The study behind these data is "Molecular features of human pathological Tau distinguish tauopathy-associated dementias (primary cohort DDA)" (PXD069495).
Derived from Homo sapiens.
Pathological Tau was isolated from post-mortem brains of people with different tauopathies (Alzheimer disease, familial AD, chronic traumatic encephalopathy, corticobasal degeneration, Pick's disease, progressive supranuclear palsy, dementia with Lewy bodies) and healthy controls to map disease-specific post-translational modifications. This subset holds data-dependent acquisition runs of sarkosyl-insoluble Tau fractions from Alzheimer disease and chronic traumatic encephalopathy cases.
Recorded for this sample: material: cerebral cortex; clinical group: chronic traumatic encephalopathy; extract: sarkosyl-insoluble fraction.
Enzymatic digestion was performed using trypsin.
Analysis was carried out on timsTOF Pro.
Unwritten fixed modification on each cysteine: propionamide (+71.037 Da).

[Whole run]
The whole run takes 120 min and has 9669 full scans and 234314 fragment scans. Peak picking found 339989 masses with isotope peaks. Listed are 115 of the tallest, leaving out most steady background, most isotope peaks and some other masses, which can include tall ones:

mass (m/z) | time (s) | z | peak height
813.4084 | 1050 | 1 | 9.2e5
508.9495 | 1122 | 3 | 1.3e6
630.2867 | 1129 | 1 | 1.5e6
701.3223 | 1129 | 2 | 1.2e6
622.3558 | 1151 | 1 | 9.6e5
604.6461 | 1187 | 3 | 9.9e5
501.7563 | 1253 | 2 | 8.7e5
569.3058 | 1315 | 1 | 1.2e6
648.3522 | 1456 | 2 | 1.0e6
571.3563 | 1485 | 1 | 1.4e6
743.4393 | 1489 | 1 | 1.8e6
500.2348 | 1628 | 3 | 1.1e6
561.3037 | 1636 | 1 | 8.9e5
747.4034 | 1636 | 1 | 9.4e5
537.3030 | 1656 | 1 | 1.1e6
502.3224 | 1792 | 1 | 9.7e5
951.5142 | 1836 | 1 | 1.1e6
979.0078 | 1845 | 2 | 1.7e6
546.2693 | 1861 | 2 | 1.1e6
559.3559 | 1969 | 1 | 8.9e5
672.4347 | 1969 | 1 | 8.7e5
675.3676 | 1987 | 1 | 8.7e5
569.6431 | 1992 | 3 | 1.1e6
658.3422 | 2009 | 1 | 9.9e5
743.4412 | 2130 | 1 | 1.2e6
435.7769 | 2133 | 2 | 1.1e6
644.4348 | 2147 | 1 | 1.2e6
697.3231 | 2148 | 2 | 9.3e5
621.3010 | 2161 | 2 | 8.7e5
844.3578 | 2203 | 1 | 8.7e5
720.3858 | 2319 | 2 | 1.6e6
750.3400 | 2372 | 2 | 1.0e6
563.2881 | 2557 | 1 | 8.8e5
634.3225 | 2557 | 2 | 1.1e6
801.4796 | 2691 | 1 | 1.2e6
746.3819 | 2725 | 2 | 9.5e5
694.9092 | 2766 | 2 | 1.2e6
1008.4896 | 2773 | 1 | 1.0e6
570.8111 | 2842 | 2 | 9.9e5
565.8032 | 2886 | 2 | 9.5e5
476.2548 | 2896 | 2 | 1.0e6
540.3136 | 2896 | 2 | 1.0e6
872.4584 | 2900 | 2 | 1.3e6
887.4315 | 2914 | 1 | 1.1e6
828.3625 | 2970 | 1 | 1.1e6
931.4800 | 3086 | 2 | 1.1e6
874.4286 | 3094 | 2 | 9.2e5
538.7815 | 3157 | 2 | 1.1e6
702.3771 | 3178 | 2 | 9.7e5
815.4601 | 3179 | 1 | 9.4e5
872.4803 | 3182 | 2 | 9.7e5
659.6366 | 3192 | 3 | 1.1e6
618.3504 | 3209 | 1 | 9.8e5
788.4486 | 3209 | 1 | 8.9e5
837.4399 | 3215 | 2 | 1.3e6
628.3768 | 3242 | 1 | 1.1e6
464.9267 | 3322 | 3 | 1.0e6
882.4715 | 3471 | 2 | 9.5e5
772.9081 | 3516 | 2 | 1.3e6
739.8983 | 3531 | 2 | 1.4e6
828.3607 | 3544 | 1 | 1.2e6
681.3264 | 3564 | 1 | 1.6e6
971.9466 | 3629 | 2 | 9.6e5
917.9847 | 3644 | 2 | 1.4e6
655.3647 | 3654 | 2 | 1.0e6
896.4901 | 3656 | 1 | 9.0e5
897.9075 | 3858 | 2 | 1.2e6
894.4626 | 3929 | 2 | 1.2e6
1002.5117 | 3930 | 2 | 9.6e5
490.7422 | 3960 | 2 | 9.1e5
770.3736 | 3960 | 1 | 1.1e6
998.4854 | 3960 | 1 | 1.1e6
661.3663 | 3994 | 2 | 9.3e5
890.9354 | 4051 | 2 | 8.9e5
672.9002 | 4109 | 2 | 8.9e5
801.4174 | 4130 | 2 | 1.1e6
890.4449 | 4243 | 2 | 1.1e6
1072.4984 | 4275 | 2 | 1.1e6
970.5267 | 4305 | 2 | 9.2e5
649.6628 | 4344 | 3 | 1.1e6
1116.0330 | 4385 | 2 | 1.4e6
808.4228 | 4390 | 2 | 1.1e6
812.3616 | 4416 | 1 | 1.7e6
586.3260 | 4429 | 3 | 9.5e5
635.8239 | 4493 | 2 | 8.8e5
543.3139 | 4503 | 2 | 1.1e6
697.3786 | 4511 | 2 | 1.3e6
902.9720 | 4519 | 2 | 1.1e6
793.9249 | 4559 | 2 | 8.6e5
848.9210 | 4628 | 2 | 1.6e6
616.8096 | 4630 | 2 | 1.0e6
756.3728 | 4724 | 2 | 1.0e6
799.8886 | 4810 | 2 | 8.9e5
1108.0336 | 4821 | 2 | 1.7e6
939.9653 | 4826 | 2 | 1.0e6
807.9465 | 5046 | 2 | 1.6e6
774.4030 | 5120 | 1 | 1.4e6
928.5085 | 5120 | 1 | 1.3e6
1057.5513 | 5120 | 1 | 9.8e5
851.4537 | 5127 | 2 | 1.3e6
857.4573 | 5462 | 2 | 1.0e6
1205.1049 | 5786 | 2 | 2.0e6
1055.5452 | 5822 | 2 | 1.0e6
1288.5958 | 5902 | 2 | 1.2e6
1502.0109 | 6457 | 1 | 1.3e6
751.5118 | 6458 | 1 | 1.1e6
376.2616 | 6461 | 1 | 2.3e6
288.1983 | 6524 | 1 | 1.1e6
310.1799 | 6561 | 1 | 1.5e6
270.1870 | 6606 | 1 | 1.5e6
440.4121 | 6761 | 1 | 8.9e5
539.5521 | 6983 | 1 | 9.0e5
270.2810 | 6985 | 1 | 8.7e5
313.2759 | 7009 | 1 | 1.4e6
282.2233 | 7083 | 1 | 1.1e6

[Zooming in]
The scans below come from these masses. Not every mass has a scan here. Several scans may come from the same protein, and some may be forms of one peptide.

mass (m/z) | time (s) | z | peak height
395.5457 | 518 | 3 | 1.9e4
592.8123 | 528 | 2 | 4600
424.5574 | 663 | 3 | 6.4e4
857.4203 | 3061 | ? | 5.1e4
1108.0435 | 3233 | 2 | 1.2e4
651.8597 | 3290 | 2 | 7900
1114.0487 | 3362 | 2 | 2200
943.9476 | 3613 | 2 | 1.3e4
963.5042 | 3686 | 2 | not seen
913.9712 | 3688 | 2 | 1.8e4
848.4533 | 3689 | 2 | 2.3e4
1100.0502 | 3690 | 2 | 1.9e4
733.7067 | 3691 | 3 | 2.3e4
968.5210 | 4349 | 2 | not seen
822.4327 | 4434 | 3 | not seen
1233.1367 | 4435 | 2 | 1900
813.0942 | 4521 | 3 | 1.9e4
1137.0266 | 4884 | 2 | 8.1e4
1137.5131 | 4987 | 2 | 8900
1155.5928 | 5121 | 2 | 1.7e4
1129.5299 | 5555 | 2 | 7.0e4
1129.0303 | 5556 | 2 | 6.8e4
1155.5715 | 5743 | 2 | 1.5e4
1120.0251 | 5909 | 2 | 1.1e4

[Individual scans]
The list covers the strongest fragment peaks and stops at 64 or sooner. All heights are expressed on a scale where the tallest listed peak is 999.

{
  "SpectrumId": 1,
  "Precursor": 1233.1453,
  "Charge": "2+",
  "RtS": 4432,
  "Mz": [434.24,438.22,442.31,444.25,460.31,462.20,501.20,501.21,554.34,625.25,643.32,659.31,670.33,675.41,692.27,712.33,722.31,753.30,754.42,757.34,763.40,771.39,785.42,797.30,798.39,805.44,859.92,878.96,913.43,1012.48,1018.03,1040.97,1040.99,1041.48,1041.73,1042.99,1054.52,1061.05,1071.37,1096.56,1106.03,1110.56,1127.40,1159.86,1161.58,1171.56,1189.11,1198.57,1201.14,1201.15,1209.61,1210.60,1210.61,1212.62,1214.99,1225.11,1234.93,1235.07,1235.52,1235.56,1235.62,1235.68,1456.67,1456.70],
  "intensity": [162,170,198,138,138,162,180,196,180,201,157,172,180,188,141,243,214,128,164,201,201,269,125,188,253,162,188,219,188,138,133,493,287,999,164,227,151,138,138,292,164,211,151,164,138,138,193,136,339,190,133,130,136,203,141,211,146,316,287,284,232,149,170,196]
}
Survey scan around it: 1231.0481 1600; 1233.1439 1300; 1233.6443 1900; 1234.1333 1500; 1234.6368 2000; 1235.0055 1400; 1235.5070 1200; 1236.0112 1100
Call: K(fo)NQMQIASTLLNYGAETNIVTK
Match confidence: 35%
From: Ankyrin-2 (ANK2, Q01484), if the peptide is right
Peaks accounted for: y4 = 460.31, y6 = 675.41, y11 = 1209.61, b6 = 771.39, y4-H2O = 442.31, b9-H2O = 1012.48, y11 M+1 = 1210.61

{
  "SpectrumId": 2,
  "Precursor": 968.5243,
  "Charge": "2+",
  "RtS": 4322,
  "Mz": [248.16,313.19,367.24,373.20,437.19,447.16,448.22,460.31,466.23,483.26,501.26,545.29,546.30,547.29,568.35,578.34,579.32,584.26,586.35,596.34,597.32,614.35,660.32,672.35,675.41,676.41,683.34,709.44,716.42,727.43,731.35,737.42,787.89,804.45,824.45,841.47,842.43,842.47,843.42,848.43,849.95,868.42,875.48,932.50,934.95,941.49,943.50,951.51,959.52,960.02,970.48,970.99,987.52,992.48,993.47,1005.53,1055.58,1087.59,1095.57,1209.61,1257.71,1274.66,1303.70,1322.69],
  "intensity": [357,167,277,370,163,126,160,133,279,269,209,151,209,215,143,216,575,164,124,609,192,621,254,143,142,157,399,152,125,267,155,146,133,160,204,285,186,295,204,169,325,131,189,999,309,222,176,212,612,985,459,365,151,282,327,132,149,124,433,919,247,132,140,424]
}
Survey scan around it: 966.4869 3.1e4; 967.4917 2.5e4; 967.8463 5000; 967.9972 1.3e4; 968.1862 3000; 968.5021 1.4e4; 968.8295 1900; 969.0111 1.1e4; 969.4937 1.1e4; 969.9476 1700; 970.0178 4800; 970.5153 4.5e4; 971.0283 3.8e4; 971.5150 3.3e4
Call: QIASTLLNYGAETNIVTK
Match confidence: 99%
From: Ankyrin-2 (ANK2, Q01484)
Peaks accounted for: y2 = 248.16, y4 = 460.31, y6 = 675.41, y7 = 804.45, y8 = 875.48, y9 = 932.50, y10 = 1095.57, y11 = 1209.61, y12 = 1322.69, b3 = 313.19, b5 = 501.26, b6 = 614.35, b7 = 727.43, b8 = 841.47, b5-H2O = 483.26, b6-H2O = 596.34, b6-NH3 = 597.32, b7-H2O = 709.44, b8-NH3 = 824.45, b9-NH3 = 987.52, prec-H2O²⁺ = 959.52, prec-NH3²⁺ = 960.02, LNYG internal = 448.22, b8 M+1 = 842.47

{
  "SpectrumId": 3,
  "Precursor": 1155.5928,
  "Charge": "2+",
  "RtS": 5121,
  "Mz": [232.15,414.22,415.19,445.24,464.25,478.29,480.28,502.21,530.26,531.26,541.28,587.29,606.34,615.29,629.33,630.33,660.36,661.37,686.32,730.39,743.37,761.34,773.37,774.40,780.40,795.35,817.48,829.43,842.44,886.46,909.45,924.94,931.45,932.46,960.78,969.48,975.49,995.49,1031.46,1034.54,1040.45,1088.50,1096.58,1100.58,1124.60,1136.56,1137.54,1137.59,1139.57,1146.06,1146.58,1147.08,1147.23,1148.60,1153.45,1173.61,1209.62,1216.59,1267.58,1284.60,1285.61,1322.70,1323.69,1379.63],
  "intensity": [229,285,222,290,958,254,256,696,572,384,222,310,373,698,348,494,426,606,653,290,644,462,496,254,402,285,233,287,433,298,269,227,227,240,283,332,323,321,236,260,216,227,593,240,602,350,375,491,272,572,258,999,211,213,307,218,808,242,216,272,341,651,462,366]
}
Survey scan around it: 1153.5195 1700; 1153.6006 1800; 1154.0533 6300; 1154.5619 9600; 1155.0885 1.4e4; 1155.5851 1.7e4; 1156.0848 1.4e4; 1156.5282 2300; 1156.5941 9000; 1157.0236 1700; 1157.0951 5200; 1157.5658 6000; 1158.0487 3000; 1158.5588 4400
Call: unidentified

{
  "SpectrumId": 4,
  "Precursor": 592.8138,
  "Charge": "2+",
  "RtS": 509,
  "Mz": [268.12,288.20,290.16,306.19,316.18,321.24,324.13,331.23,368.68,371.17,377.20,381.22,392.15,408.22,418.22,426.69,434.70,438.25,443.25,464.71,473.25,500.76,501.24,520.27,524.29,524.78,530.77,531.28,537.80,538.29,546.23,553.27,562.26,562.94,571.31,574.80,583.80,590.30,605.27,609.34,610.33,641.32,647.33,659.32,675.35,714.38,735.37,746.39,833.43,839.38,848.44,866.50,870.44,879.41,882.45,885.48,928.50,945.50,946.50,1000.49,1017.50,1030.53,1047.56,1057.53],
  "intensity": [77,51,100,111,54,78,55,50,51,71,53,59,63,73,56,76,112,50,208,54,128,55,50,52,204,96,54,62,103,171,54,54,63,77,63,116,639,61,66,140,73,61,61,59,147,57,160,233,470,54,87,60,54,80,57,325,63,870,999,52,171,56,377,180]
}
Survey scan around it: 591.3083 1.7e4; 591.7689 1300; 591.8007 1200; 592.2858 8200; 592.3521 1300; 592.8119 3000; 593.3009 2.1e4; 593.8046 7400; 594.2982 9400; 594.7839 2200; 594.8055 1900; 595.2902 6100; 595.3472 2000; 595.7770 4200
Call: HTLSHASYLR
Match confidence: 99%
From: Ankyrin-2 (ANK2, Q01484)
Peaks accounted for: y2 = 288.20, y4 = 538.29, y5 = 609.34, y6 = 746.39, y7 = 833.43, y8 = 946.50, y9 = 1047.56, y9²⁺ = 524.29, b6 = 647.33, y7-H2O²⁺ = 408.22, y8-H2O = 928.50, y9-NH3 = 1030.53, b8-H2O = 879.41, prec-H2O²⁺ = 583.80

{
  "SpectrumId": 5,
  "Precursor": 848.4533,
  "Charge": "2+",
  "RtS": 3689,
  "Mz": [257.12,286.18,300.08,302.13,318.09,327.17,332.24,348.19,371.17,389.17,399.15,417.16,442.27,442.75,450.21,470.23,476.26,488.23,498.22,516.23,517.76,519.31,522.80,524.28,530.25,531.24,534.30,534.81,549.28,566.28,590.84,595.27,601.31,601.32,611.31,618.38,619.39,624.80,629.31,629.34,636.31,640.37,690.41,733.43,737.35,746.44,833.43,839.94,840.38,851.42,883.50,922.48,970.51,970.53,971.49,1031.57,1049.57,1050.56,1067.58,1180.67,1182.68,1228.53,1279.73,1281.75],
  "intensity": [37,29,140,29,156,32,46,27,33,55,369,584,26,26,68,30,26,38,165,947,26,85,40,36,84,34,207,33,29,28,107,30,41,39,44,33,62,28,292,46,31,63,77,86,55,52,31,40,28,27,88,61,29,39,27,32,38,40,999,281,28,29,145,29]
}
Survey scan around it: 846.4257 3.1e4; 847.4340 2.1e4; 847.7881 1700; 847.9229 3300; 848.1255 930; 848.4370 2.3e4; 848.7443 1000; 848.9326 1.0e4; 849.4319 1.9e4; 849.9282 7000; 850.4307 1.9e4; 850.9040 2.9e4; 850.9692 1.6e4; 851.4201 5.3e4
Call: DDSVVIPSHQVSTLAK
Match confidence: 99%
From: Ankyrin-2 (ANK2, Q01484)
Peaks accounted for: y5 = 519.31, y6 = 618.38, y7 = 746.44, y8 = 883.50, y9 = 970.53, y10 = 1067.58, y10²⁺ = 534.30, y11 = 1180.67, y11²⁺ = 590.84, y12 = 1279.73, y12²⁺ = 640.37, y14²⁺ = 733.43, b3 = 318.09, b4 = 417.16, b5 = 516.23, b6 = 629.31, y10-H2O = 1049.57, y10-NH3 = 1050.56, b3-H2O = 300.08, b4-H2O = 399.15, b5-H2O = 498.22, b6-H2O = 611.31, b10-NH3²⁺ = 531.24, a4 = 389.17, a5 = 488.23, prec-NH3²⁺ = 839.94, SVV internal = 286.18, DSV internal = 302.13, PSHQ internal = 450.21, PSHQV internal = 549.28, PSHQVS internal = 636.31

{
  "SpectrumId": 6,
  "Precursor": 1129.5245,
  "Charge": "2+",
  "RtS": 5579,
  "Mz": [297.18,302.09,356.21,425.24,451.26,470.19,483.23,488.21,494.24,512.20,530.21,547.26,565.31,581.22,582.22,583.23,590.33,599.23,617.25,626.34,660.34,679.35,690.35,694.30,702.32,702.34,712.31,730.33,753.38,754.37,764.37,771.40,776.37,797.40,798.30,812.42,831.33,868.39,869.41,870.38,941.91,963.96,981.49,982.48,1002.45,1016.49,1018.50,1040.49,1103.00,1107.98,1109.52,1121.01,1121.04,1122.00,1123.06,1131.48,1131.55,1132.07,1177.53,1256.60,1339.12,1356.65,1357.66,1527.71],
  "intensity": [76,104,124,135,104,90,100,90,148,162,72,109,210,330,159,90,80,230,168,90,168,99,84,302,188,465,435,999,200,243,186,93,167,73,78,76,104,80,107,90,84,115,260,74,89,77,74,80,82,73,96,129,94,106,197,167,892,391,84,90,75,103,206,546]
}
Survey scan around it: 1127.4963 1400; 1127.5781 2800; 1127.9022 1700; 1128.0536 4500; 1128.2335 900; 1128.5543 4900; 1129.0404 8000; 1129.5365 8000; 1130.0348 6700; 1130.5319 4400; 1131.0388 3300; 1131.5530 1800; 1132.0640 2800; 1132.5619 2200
Call: ELGDDSLPSSQFLDGMNYLR isolated at M+1
Match confidence: 90%
From: Ankyrin-2 (ANK2, Q01484)
Peaks accounted for: y3 = 451.26, y4 = 565.31, y6 = 753.38, y7 = 868.39, y8 = 981.49, y10 = 1256.60, y13 = 1527.71, y13²⁺ = 764.37, b5 = 530.21, b6 = 617.25, b7 = 730.33, b5-H2O = 512.20, b6-H2O = 599.23, b7-H2O = 712.31, PSSQF internal = 547.26

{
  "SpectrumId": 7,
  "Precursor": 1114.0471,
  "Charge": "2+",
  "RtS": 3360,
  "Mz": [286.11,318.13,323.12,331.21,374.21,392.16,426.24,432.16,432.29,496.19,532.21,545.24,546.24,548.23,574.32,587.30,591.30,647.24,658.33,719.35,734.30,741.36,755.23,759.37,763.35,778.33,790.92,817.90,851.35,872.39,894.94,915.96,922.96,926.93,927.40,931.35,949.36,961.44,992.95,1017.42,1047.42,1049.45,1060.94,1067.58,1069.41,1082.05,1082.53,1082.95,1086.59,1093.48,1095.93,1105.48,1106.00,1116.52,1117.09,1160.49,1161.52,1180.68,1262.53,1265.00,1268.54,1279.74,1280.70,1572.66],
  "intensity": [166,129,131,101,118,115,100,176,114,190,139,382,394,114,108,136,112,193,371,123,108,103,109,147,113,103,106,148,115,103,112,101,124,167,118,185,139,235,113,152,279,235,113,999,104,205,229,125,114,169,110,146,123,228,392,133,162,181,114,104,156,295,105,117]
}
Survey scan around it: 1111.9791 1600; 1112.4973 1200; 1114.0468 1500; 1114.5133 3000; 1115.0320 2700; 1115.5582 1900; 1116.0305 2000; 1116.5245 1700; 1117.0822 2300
Call: no reliable match

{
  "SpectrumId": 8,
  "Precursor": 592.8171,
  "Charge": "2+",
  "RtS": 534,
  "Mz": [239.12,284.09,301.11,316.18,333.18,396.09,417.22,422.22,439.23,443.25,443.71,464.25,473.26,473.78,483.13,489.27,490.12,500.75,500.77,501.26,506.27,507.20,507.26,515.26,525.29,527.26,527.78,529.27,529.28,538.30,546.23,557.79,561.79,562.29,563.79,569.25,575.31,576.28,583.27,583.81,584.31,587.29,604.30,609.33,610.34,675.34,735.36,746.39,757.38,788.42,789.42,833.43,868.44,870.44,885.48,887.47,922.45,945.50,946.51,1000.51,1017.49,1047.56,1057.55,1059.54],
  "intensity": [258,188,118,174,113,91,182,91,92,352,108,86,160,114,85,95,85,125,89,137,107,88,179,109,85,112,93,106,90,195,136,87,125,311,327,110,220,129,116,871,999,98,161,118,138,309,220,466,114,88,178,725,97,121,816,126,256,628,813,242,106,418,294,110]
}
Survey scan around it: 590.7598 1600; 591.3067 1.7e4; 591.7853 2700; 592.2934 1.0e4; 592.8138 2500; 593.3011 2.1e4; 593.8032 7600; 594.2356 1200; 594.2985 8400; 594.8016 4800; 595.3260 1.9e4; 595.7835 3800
The same precursor as scan 4 and at about the same time. The peaks in common include that scan's y4, y5, y6, y7, y8 and y9.
Call: HTLSHASYLR
Match confidence: 99%
From: Ankyrin-2 (ANK2, Q01484)
Peaks accounted for: y4 = 538.30, y5 = 609.33, y6 = 746.39, y7 = 833.43, y7²⁺ = 417.22, y8 = 946.51, y9 = 1047.56, b2 = 239.12, b4 = 439.23, prec-H2O²⁺ = 583.81, prec-H2O²⁺ M+1 = 584.31

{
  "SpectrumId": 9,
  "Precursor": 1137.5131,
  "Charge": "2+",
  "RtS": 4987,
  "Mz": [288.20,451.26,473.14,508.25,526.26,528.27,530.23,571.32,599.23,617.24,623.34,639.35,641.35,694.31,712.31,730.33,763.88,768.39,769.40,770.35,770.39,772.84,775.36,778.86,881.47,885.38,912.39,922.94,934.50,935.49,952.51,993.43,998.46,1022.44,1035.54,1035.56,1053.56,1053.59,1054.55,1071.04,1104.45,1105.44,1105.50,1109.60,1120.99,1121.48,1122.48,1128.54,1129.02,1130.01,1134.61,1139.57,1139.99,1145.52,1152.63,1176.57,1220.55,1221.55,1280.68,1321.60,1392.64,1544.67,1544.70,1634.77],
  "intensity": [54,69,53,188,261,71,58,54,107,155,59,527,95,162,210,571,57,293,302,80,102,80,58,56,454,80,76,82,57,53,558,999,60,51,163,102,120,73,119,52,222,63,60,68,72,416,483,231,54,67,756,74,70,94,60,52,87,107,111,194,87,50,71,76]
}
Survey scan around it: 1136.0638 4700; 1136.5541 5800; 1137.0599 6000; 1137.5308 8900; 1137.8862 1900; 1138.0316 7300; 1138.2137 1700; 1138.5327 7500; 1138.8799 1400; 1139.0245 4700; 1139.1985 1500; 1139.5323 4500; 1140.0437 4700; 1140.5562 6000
Call: ELGDDSLPSSQFLDGM(ox)N(deam)YLR
Match confidence: 85%
From: Ankyrin-2 (ANK2, Q01484)
Peaks accounted for: y2 = 288.20, y3 = 451.26, y6 = 770.35, y7 = 885.38, y8 = 998.46, y9 = 1145.52, y13 = 1544.70, b6 = 617.24, b7 = 730.33, b6-H2O = 599.23, b7-H2O = 712.31, b15-NH3 = 1544.67

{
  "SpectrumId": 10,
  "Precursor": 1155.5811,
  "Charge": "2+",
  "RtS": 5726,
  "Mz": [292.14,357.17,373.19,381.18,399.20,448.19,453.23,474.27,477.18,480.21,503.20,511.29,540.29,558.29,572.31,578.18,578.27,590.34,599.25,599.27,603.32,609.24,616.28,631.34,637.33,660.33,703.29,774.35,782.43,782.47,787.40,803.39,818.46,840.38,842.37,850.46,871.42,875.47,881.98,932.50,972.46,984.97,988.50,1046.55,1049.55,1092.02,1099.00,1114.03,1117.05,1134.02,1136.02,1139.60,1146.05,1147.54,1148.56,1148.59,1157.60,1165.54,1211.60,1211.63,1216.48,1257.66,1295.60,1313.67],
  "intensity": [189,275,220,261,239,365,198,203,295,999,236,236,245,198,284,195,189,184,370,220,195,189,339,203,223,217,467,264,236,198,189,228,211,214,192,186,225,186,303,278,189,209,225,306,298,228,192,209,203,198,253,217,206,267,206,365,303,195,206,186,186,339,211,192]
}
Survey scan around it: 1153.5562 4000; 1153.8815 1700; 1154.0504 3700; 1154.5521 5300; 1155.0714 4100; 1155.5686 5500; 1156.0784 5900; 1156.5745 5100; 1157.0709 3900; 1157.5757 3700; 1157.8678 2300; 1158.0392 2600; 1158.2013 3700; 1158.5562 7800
Call: VDGKTGDIFTTETSIDREGLR
Match confidence: 20%
Could also be: N(deam)QMQIASTLLNYGAETNIVTK (20%); NQ(deam)MQIASTLLNYGAETNIVTK (10%)
Peaks accounted for, assuming the first: y4 = 474.27, y9 = 1046.55, b6 = 558.29, y10-H2O = 1157.60, b6-H2O = 540.29

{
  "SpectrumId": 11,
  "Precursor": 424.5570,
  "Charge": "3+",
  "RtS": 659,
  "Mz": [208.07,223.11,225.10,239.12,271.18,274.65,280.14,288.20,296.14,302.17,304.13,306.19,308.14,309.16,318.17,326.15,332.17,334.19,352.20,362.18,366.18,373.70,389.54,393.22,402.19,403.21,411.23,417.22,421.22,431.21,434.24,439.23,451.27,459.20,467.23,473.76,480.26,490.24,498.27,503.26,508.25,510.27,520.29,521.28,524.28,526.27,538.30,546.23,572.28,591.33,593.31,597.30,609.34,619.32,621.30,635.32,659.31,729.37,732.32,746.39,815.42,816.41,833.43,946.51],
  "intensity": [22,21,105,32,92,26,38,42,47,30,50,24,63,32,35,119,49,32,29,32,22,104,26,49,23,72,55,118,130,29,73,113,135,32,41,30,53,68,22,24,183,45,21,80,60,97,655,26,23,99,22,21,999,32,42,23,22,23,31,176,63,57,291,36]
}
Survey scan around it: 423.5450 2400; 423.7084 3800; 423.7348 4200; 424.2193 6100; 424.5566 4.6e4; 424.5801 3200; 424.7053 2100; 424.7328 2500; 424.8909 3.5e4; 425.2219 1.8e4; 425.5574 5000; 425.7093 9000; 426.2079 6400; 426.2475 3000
Against scan 8, this peptide measures about 87.03 Da heavier. The peaks in common include scan 8's y4, y5, y6, y7, y7²⁺ and y8. Moved by the same mass: that scan's b2 to 326.15 (b3 here), b4 to 526.27 (b5 here).
Call: SHTLSHASYLR
Match confidence: 99%
From: Ankyrin-2 (ANK2, Q01484)
Peaks accounted for: y2 = 288.20, y3 = 451.27, y4 = 538.30, y5 = 609.34, y6 = 746.39, y6²⁺ = 373.70, y7 = 833.43, y7²⁺ = 417.22, y8 = 946.51, y8²⁺ = 473.76, y9²⁺ = 524.28, b2 = 225.10, b3 = 326.15, b4 = 439.23, b5 = 526.27, b6²⁺ = 332.17, y2-NH3 = 271.18, y3-NH3 = 434.24, y4-H2O = 520.29, y4-NH3 = 521.28, y5-H2O = 591.33, y6-NH3 = 729.37, y7-H2O = 815.42, y7-NH3 = 816.41, b3-H2O = 308.14, b4-H2O = 421.22, b5-H2O = 508.25, b8-H2O²⁺ = 402.19, a4 = 411.23, a5 = 498.27, HT internal = 239.12, SHA internal = 296.14, TLS internal = 302.17, HTL-H2O internal = 334.19, HTL internal = 352.20, HASY internal = 459.20

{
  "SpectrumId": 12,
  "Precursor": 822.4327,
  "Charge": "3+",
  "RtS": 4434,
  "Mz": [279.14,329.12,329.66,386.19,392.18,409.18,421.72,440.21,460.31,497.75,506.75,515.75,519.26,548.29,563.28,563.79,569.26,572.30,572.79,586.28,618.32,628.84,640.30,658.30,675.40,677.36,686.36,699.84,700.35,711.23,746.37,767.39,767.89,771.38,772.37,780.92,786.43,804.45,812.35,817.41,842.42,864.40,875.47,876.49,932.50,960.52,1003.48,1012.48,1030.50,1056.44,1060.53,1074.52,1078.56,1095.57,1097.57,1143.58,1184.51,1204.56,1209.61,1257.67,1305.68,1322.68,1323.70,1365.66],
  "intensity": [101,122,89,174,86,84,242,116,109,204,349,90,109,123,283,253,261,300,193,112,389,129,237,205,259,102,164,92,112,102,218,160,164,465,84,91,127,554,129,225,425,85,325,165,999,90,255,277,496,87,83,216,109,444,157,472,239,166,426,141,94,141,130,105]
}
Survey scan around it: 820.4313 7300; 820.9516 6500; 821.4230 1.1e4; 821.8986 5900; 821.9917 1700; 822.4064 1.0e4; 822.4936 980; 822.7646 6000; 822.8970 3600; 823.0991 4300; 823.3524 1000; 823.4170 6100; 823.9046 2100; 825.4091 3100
Relative to scan 2, the neutral mass is about 529.24 Da heavier. Recurring here: scan 2's y4, y6, y7, y8, y9, y10, y11 and y12. Moved by the same mass: that scan's b3 to 842.42 (b7 here), b5 to 1030.50 (b9 here), b6 to 1143.58 (b10 here).
Call: (fo)-KNQMQIASTLLNYGAETNIVTK
Match confidence: 80%
From: Ankyrin-2 (ANK2, Q01484), if the peptide is right
Peaks accounted for: y4 = 460.31, y6 = 675.40, y7 = 804.45, y8 = 875.47, y9 = 932.50, y10 = 1095.57, y10²⁺ = 548.29, y11 = 1209.61, y12 = 1322.68, b5 = 658.30, b5²⁺ = 329.66, b6 = 771.38, b6²⁺ = 386.19, b7 = 842.42, b7²⁺ = 421.72, b9 = 1030.50, b9²⁺ = 515.75, b10 = 1143.58, b10²⁺ = 572.30, b11²⁺ = 628.84, b13²⁺ = 767.39, b18²⁺ = 1003.48, y7-H2O = 786.43, y12-NH3 = 1305.68, b9-H2O = 1012.48, b9-H2O²⁺ = 506.75, b10-H2O²⁺ = 563.28, b13²⁺ M+1 = 767.89

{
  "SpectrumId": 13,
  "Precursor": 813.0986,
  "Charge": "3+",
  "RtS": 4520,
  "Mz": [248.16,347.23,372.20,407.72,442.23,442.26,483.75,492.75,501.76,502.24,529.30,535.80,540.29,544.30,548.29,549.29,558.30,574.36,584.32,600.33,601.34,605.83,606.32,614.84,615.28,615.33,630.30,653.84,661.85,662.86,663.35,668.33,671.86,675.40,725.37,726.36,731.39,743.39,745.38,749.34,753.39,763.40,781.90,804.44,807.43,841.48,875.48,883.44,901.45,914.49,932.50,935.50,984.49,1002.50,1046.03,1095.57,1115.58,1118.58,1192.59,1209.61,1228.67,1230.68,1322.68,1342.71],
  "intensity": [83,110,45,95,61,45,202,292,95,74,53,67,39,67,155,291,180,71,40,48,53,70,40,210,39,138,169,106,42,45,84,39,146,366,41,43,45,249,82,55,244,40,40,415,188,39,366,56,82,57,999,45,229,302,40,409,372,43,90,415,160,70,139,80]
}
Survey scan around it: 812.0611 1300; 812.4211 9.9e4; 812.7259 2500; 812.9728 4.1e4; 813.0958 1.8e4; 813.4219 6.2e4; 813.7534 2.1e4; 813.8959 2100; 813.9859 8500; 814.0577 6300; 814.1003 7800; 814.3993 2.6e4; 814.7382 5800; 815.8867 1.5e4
Against scan 2, this peptide measures about 501.24 Da heavier. Shared peaks include scan 2's y2, y6, y7, y8, y9, y10, y11 and y12. Moved by the same mass: scan 2's b5 to 1002.50 (b9 here), b6 to 1115.58 (b10 here), b7 to 1228.67 (b11 here), b8 to 1342.71 (b12 here).
Call: KNQMQIASTLLNYGAETNIVTK
Match confidence: 99%
From: Ankyrin-2 (ANK2, Q01484)
Peaks accounted for: y2 = 248.16, y3 = 347.23, y5 = 574.36, y6 = 675.40, y7 = 804.44, y8 = 875.48, y9 = 932.50, y10 = 1095.57, y10²⁺ = 548.29, y11 = 1209.61, y12 = 1322.68, y12²⁺ = 661.85, b4 = 502.24, b5 = 630.30, b6 = 743.39, b7²⁺ = 407.72, b8 = 901.45, b9 = 1002.50, b9²⁺ = 501.76, b10 = 1115.58, b10²⁺ = 558.30, b11 = 1228.67, b11²⁺ = 614.84, b12 = 1342.71, b12²⁺ = 671.86, b13²⁺ = 753.39, b14²⁺ = 781.90, b19²⁺ = 1046.03, y9-H2O = 914.49, y11-NH3 = 1192.59, b6-H2O = 725.37, b6-NH3 = 726.36, b8-H2O = 883.44, b8-H2O²⁺ = 442.23, b9-H2O = 984.49, b9-H2O²⁺ = 492.75, b10-H2O²⁺ = 549.29, b11-H2O²⁺ = 605.83, b11-NH3²⁺ = 606.32, b12-H2O²⁺ = 662.86, b12-NH3²⁺ = 663.35, prec-NH3³⁺ = 807.43

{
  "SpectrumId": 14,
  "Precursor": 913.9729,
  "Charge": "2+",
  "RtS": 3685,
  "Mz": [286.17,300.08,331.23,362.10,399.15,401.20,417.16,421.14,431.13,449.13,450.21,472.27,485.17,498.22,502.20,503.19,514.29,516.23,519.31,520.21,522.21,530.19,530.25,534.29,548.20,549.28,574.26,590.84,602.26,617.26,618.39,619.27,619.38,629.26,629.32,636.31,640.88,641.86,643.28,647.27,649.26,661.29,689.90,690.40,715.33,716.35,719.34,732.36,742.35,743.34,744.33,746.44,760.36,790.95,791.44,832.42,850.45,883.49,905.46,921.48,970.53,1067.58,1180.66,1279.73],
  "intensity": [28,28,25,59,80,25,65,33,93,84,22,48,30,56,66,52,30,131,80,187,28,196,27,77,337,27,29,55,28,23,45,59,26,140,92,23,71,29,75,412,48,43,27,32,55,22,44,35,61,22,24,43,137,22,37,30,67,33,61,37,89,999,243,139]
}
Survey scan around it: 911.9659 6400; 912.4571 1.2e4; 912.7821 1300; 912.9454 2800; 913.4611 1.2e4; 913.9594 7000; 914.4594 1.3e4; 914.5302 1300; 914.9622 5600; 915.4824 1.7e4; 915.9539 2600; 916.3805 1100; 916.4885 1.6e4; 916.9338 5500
Relative to scan 5, the neutral mass is about 131.04 Da heavier. The peaks in common include that scan's y7, y8, y9, y10, y10²⁺, y11, y11²⁺ and y12. Shifted by that mass: that scan's b3 to 449.13 (b4 here), b4 to 548.20 (b5 here), b5 to 647.27 (b6 here), b6 to 760.36 (b7 here).
Call: MDDSVVIPSHQVSTLAK
Match confidence: 99%
From: Ankyrin-2 (ANK2, Q01484)
Peaks accounted for: y3 = 331.23, y5 = 519.31, y6 = 618.39, y7 = 746.44, y8 = 883.49, y9 = 970.53, y10 = 1067.58, y10²⁺ = 534.29, y11 = 1180.66, y11²⁺ = 590.84, y12 = 1279.73, y13²⁺ = 689.90, y15²⁺ = 790.95, b3 = 362.10, b4 = 449.13, b5 = 548.20, b6 = 647.27, b7 = 760.36, b4-H2O = 431.13, b5-H2O = 530.19, b6-H2O = 629.26, b7-H2O = 742.35, b16-NH3²⁺ = 832.42, a5 = 520.21, a6 = 619.27, a7 = 732.36, prec-NH3²⁺ = 905.46, SVV internal = 286.17, DSVV internal = 401.20, DDSV internal = 417.16, PSHQ internal = 450.21, PSHQVS internal = 636.31, y13²⁺ M+1 = 690.40

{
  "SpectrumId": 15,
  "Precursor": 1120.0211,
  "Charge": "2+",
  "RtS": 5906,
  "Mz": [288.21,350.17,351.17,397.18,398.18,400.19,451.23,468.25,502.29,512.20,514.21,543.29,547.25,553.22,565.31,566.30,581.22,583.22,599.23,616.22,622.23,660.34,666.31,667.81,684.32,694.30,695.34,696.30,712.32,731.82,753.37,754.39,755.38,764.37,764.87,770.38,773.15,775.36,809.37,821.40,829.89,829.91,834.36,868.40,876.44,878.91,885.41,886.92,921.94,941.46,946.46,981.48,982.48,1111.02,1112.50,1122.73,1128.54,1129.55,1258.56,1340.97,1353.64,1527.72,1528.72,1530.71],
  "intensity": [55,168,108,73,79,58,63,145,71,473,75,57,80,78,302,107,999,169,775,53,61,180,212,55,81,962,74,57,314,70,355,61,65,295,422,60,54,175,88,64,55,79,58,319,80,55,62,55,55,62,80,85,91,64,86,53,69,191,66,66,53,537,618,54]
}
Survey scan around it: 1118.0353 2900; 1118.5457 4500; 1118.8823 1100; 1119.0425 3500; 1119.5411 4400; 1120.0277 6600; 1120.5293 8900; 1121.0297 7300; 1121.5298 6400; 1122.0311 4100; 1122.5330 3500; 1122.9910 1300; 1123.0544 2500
Call: (pyro)-ELGDDSLPSSQFLDGMNYLR
Match confidence: 75%
From: Ankyrin-2 (ANK2, Q01484), if the peptide is right
Peaks accounted for: y2 = 288.21, y4 = 565.31, y6 = 753.37, y7 = 868.40, y8 = 981.48, y9 = 1128.54, y13 = 1527.72, y13²⁺ = 764.37, y16²⁺ = 921.94, b4 = 397.18, b5 = 512.20, b6 = 599.23, b7 = 712.32, b8 = 809.37, b12 = 1258.56, y13-H2O²⁺ = 755.38, b6-H2O = 581.22, b7-H2O = 694.30, b13-H2O = 1353.64, a7 = 684.32, prec-H2O²⁺ = 1111.02, PSSQ internal = 400.19, PSSQF internal = 547.25, PSSQFL internal = 660.34, y13²⁺ M+1 = 764.87, y8 M+1 = 982.48, y13 M+1 = 1528.72

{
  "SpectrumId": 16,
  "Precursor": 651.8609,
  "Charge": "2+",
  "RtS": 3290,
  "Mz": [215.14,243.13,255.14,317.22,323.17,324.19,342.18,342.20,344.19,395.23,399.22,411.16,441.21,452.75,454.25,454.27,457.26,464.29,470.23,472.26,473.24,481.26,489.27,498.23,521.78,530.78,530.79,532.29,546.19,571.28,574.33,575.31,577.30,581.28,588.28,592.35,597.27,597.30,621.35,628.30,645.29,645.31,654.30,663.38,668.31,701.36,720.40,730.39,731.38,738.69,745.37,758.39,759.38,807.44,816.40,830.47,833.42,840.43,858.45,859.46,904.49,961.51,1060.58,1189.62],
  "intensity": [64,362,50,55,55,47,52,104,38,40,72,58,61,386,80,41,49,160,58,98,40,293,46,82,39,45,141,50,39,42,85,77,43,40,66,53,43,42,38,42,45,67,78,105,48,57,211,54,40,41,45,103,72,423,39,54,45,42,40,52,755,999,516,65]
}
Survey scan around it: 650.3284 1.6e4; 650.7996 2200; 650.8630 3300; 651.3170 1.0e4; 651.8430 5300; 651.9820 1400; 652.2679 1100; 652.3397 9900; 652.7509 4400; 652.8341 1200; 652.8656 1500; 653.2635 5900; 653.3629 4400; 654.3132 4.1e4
Call: IEVGPSGAQFLGK
Match confidence: 99%
From: Ankyrin-2 (ANK2, Q01484)
Peaks accounted for: y3 = 317.22, y4 = 464.29, y5 = 592.35, y6 = 663.38, y7 = 720.40, y8 = 807.44, y9 = 904.49, y9²⁺ = 452.75, y10 = 961.51, y10²⁺ = 481.26, y11 = 1060.58, y11²⁺ = 530.79, y12 = 1189.62, b2 = 243.13, b3 = 342.20, b4 = 399.22, y10-H2O²⁺ = 472.26, b3-H2O = 324.19, a2 = 215.14, PSGAQ internal = 441.21, PSGAQF internal = 588.28

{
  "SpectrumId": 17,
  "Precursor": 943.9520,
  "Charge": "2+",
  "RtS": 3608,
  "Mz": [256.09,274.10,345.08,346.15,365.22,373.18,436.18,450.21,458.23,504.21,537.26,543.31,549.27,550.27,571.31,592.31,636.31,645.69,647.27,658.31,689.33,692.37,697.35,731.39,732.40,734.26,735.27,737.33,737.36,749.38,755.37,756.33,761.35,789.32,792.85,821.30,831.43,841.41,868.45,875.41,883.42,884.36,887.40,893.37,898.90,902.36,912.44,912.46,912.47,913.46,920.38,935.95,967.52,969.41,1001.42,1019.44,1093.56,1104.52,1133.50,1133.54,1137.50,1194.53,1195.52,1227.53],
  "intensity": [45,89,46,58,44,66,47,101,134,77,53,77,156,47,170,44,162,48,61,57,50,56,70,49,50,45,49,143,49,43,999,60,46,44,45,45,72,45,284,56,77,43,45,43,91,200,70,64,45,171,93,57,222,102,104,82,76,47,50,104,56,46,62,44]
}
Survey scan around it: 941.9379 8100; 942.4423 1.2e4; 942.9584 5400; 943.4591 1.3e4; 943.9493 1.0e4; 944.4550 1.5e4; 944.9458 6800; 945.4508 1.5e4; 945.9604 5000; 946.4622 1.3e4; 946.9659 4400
Call: DSAVMDDSVVIPSHQVST
Match confidence: 99%
From: Ankyrin-2 (ANK2, Q01484)
Peaks accounted for: y6 = 658.31, y7 = 755.37, y8 = 868.45, y9 = 967.52, b3 = 274.10, b4 = 373.18, b5 = 504.21, b7 = 734.26, b8 = 821.30, b9 = 920.38, b10 = 1019.44, y7-H2O = 737.36, b3-H2O = 256.09, b9-H2O = 902.36, b10-H2O = 1001.42, b17-H2O²⁺ = 875.41, PSHQ internal = 450.21, PSHQV internal = 549.27, PSHQVS internal = 636.31

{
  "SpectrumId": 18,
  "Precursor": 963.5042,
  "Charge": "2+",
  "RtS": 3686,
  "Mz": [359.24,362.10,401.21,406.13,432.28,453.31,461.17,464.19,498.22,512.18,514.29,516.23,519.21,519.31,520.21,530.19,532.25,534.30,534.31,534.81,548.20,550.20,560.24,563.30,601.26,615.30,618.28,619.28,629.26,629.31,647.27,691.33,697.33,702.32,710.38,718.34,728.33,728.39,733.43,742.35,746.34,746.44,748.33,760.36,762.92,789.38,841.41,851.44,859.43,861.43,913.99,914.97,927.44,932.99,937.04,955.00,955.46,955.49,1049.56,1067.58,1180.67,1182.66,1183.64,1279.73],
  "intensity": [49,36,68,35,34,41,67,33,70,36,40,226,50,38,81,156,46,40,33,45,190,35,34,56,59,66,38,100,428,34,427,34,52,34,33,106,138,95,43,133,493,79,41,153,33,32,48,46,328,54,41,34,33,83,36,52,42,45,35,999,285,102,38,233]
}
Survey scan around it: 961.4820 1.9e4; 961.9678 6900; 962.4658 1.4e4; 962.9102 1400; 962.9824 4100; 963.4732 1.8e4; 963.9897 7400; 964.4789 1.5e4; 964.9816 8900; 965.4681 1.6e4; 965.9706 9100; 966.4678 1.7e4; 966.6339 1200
Compared with scan 14, the neutral mass is about 99.06 Da heavier. Shared peaks include that scan's y5, y7, y10, y10²⁺, y11 and y12. Moved by the same mass: scan 14's b3 to 461.17 (b4 here), b4 to 548.20 (b5 here), b5 to 647.27 (b6 here), b6 to 746.34 (b7 here), b7 to 859.43 (b8 here).
Call: VMDDSVVIPSHQVSTLAK
Match confidence: 90%
From: Ankyrin-2 (ANK2, Q01484)
Peaks accounted for: y4 = 432.28, y5 = 519.31, y7 = 746.44, y10 = 1067.58, y10²⁺ = 534.30, y11 = 1180.67, y12 = 1279.73, y14²⁺ = 733.43, b4 = 461.17, b5 = 548.20, b6 = 647.27, b7 = 746.34, b8 = 859.43, y10-H2O = 1049.56, b5-H2O = 530.19, b6-H2O = 629.26, b7-H2O = 728.33, b8-H2O = 841.41, b15-H2O²⁺ = 789.38, a6 = 619.28, a7 = 718.34, MDD internal = 362.10

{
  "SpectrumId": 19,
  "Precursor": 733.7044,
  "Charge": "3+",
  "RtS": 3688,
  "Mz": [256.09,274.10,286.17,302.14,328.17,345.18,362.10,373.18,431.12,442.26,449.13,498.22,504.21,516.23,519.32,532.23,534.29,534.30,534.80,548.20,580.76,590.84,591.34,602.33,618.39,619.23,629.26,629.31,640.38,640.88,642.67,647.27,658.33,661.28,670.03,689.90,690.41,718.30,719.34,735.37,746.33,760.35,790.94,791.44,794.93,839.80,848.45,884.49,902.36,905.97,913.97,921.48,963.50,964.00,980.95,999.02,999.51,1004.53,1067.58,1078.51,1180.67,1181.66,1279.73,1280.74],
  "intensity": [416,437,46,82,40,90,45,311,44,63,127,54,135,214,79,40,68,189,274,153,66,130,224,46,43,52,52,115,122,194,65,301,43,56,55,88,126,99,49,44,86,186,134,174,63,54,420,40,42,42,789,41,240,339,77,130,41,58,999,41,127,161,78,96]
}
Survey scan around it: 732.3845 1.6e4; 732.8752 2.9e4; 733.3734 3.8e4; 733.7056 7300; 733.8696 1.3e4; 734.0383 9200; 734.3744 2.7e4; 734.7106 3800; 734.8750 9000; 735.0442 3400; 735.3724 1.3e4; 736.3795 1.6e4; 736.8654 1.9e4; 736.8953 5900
Relative to scan 18, this peptide measures about 273.10 Da heavier. Recurring here: that scan's y5, y10, y10²⁺, y11 and y12.
Call: DSAVMDDSVVIPSHQVSTLAK
Match confidence: 99%
From: Ankyrin-2 (ANK2, Q01484)
Peaks accounted for: y5 = 519.32, y6 = 618.39, y8²⁺ = 442.26, y10 = 1067.58, y10²⁺ = 534.29, y11 = 1180.67, y11²⁺ = 590.84, y12 = 1279.73, y12²⁺ = 640.38, y13²⁺ = 689.90, y15²⁺ = 790.94, y16²⁺ = 848.45, y17²⁺ = 913.97, y18²⁺ = 963.50, y18³⁺ = 642.67, y19²⁺ = 999.02, b3 = 274.10, b4 = 373.18, b5 = 504.21, b6 = 619.23, b3-H2O = 256.09, b9-H2O = 902.36, SVV internal = 286.17, MDD internal = 362.10, MDDS internal = 449.13, y13²⁺ M+1 = 690.41, y15²⁺ M+1 = 791.44, y18²⁺ M+1 = 964.00, y11 M+1 = 1181.66, y12 M+1 = 1280.74

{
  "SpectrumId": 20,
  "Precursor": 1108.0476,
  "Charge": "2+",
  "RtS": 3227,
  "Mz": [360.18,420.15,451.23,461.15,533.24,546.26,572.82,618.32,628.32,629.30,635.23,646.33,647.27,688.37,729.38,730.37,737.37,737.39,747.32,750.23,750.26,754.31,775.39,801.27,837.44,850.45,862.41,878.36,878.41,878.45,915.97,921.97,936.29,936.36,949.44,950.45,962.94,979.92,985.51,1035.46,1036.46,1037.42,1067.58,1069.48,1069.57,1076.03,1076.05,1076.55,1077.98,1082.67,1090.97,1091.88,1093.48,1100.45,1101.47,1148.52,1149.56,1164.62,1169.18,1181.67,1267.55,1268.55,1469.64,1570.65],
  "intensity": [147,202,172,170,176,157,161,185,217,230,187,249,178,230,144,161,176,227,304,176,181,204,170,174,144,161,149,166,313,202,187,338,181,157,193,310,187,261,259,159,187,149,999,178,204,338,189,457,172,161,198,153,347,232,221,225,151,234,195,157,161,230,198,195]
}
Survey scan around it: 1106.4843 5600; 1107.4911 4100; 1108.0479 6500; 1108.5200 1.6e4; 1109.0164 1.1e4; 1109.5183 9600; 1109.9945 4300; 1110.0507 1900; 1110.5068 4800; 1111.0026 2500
Compared with scan 19, this peptide measures about 15.99 Da heavier. Recurring here: scan 19's y10. Moved by the same mass, divided by the ion's charge: that scan's b6 to 635.23, y17²⁺ to 921.97.
Call: DSAVM(ox)DDSVVIPSHQVSTLAK
Match confidence: 90%
From: Ankyrin-2 (ANK2, Q01484)
Peaks accounted for: y10 = 1067.58, y17²⁺ = 921.97, b6 = 635.23, b7 = 750.26, b9 = 936.36, b11 = 1148.52, b14 = 1469.64, prec-CH4SO²⁺ = 1076.05, prec-CH4SO²⁺ M+1 = 1076.55
Another precursor seems to contribute: GM(ox)SQLITMACGSCSNENALK, 2+, precursor 1108.49. Ions: b4 = 420.15, b5 = 533.24, y6 = 688.37, y7 = 775.39, b8 = 878.41, b9 = 949.44, b12 = 1267.55

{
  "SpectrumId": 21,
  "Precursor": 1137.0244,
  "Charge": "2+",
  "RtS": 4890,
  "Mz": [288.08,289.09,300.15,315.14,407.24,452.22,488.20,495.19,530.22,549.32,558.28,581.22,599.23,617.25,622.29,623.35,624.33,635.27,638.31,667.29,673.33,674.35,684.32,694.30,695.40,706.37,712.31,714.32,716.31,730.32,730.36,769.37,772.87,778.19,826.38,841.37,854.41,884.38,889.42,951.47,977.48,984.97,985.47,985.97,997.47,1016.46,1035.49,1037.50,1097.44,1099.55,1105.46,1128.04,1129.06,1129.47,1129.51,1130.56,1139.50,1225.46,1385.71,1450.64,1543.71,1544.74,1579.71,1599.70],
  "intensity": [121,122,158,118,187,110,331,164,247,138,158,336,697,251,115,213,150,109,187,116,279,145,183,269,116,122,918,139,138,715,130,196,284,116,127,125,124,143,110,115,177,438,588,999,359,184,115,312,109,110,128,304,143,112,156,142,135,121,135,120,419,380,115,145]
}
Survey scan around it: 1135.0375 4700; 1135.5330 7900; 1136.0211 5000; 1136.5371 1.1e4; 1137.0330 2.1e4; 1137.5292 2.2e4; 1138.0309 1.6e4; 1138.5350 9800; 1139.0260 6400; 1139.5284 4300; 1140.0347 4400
Relative to scan 9, this peptide measures about 0.98 Da lighter. The peaks in common include scan 9's b6 and b7. Moved by the same mass: that scan's y6 to 769.37, y7 to 884.38, y8 to 997.47, y13 to 1543.71.
Call: ELGDDSLPSSQFLDGM(ox)NYLR
Match confidence: 90%
From: Ankyrin-2 (ANK2, Q01484)
Peaks accounted for: y6 = 769.37, y7 = 884.38, y8 = 997.47, y13 = 1543.71, b3 = 300.15, b5 = 530.22, b6 = 617.25, b7 = 730.32, b11 = 1129.51, b6-H2O = 599.23, b7-H2O = 712.31, prec-H2O²⁺ = 1128.04, GDD internal = 288.08

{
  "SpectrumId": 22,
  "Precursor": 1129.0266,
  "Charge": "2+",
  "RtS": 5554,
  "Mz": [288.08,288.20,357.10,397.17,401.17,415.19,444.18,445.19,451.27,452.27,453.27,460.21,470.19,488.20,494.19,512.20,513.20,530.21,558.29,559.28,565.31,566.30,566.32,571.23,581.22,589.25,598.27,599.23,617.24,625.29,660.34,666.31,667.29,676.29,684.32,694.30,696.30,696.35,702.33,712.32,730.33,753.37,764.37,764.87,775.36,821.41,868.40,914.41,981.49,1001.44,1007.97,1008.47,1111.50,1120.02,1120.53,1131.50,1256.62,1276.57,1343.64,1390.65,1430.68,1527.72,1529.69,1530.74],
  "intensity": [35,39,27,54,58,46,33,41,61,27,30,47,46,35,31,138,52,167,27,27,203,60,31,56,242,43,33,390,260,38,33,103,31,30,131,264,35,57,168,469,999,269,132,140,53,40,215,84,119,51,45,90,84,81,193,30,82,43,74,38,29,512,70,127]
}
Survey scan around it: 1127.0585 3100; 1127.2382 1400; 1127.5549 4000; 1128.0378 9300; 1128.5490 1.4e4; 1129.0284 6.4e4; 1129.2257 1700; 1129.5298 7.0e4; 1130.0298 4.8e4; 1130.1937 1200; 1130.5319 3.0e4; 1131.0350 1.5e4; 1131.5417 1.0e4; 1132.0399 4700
Against scan 21, this peptide measures about 16.00 Da lighter. The peaks in common include that scan's b5, b6 and b7. Shifted by that mass: that scan's y6 to 753.37, y7 to 868.40, y8 to 981.49, y13 to 1527.72.
Call: ELGDDSLPSSQFLDGMNYLR
Match confidence: 99%
From: Ankyrin-2 (ANK2, Q01484)
Peaks accounted for: y2 = 288.20, y3 = 451.27, y4 = 565.31, y5 = 696.35, y6 = 753.37, y7 = 868.40, y8 = 981.49, y10 = 1256.62, y11 = 1343.64, y12 = 1430.68, y13 = 1527.72, y13²⁺ = 764.37, y18²⁺ = 1007.97, b4 = 415.19, b5 = 530.21, b6 = 617.24, b7 = 730.33, b9 = 914.41, b10 = 1001.44, b12 = 1276.57, b4-H2O = 397.17, b5-H2O = 512.20, b6-H2O = 599.23, b7-H2O = 712.32, b11-H2O = 1111.50, a6 = 589.25, a7 = 702.33, prec-H2O²⁺ = 1120.02, prec-NH3²⁺ = 1120.53, GDD internal = 288.08, LGDD internal = 401.17, PSSQFL internal = 660.34, y13²⁺ M+1 = 764.87, y18²⁺ M+1 = 1008.47

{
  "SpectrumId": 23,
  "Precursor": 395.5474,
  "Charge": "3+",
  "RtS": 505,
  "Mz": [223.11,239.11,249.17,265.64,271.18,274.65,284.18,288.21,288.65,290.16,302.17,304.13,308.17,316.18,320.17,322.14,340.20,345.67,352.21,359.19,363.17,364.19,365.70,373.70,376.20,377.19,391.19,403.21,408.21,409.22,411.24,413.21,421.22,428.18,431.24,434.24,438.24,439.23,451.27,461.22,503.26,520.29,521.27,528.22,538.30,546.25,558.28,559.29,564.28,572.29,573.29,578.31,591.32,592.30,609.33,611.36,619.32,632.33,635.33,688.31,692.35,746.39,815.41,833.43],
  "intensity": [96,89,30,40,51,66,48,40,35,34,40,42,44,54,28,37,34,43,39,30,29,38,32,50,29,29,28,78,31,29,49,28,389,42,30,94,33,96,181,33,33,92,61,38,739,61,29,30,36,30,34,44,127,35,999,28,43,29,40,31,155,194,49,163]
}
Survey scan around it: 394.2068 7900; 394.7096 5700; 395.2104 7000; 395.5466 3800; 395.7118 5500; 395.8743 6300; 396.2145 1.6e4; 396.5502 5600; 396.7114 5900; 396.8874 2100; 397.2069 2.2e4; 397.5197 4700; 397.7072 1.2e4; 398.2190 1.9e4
Same neutral mass as scan 8, at another charge and at about the same time. The peaks in common include that scan's b2, b4, y4, y5, y6 and y7.
Call: HTLSHASYLR
Match confidence: 99%
From: Ankyrin-2 (ANK2, Q01484)
Peaks accounted for: y2 = 288.21, y3 = 451.27, y4 = 538.30, y5 = 609.33, y6 = 746.39, y6²⁺ = 373.70, y7 = 833.43, b2 = 239.11, b4 = 439.23, b5²⁺ = 288.65, y2-NH3 = 271.18, y3-NH3 = 434.24, y4-H2O = 520.29, y4-NH3 = 521.27, y5-H2O = 591.32, y5-NH3 = 592.30, y7-H2O = 815.41, y7-H2O²⁺ = 408.21, b4-H2O = 421.22, b5-H2O = 558.28, a4 = 411.24, TLS internal = 302.17, ASY-H2O internal = 304.13, ASY internal = 322.14, SYL internal = 364.19, LSHA internal = 409.22

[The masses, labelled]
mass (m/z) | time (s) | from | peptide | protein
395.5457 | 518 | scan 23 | HTLSHASYLR | ANK2
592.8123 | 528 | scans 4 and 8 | HTLSHASYLR | ANK2
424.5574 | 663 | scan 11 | SHTLSHASYLR | ANK2
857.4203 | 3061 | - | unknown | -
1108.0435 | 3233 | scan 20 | DSAVM(ox)DDSVVIPSHQVSTLAK | ANK2
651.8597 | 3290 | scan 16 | IEVGPSGAQFLGK | ANK2
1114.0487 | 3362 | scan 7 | unknown | -
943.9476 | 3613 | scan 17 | DSAVMDDSVVIPSHQVST | ANK2
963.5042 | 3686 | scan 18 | VMDDSVVIPSHQVSTLAK | ANK2
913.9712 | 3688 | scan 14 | MDDSVVIPSHQVSTLAK | ANK2
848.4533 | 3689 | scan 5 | DDSVVIPSHQVSTLAK | ANK2
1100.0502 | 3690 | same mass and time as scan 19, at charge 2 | DSAVMDDSVVIPSHQVSTLAK | ANK2
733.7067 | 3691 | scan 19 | DSAVMDDSVVIPSHQVSTLAK | ANK2
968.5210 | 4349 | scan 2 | QIASTLLNYGAETNIVTK | ANK2
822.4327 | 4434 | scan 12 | (fo)-KNQMQIASTLLNYGAETNIVTK (uncertain) | ANK2, if the peptide is right
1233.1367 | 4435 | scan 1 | K(fo)NQMQIASTLLNYGAETNIVTK (only a guess) | ANK2, if the peptide is right
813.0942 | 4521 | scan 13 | KNQMQIASTLLNYGAETNIVTK | ANK2
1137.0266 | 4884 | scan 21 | ELGDDSLPSSQFLDGM(ox)NYLR | ANK2
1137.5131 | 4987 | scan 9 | ELGDDSLPSSQFLDGM(ox)N(deam)YLR | ANK2
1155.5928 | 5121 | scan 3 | unknown | -
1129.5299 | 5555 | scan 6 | ELGDDSLPSSQFLDGMNYLR isolated at M+1 | ANK2
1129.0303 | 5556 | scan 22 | ELGDDSLPSSQFLDGMNYLR | ANK2
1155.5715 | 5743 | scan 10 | VDGKTGDIFTTETSIDREGLR (only a guess) | -
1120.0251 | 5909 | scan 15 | (pyro)-ELGDDSLPSSQFLDGMNYLR (uncertain) | ANK2, if the peptide is right

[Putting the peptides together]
- Scans 2, 4, 5, 6, 8, 9, 11, 13, 14, 16, 17, 18, 19, 20, 21, 22 and 23: 11 peptides of Ankyrin-2 (ANK2, Q01484). These scans cover residues 639-660, 869-888, 907-938 and 1031-1043 of its 3957 residues. Scans 1, 12 and 15 may belong here too.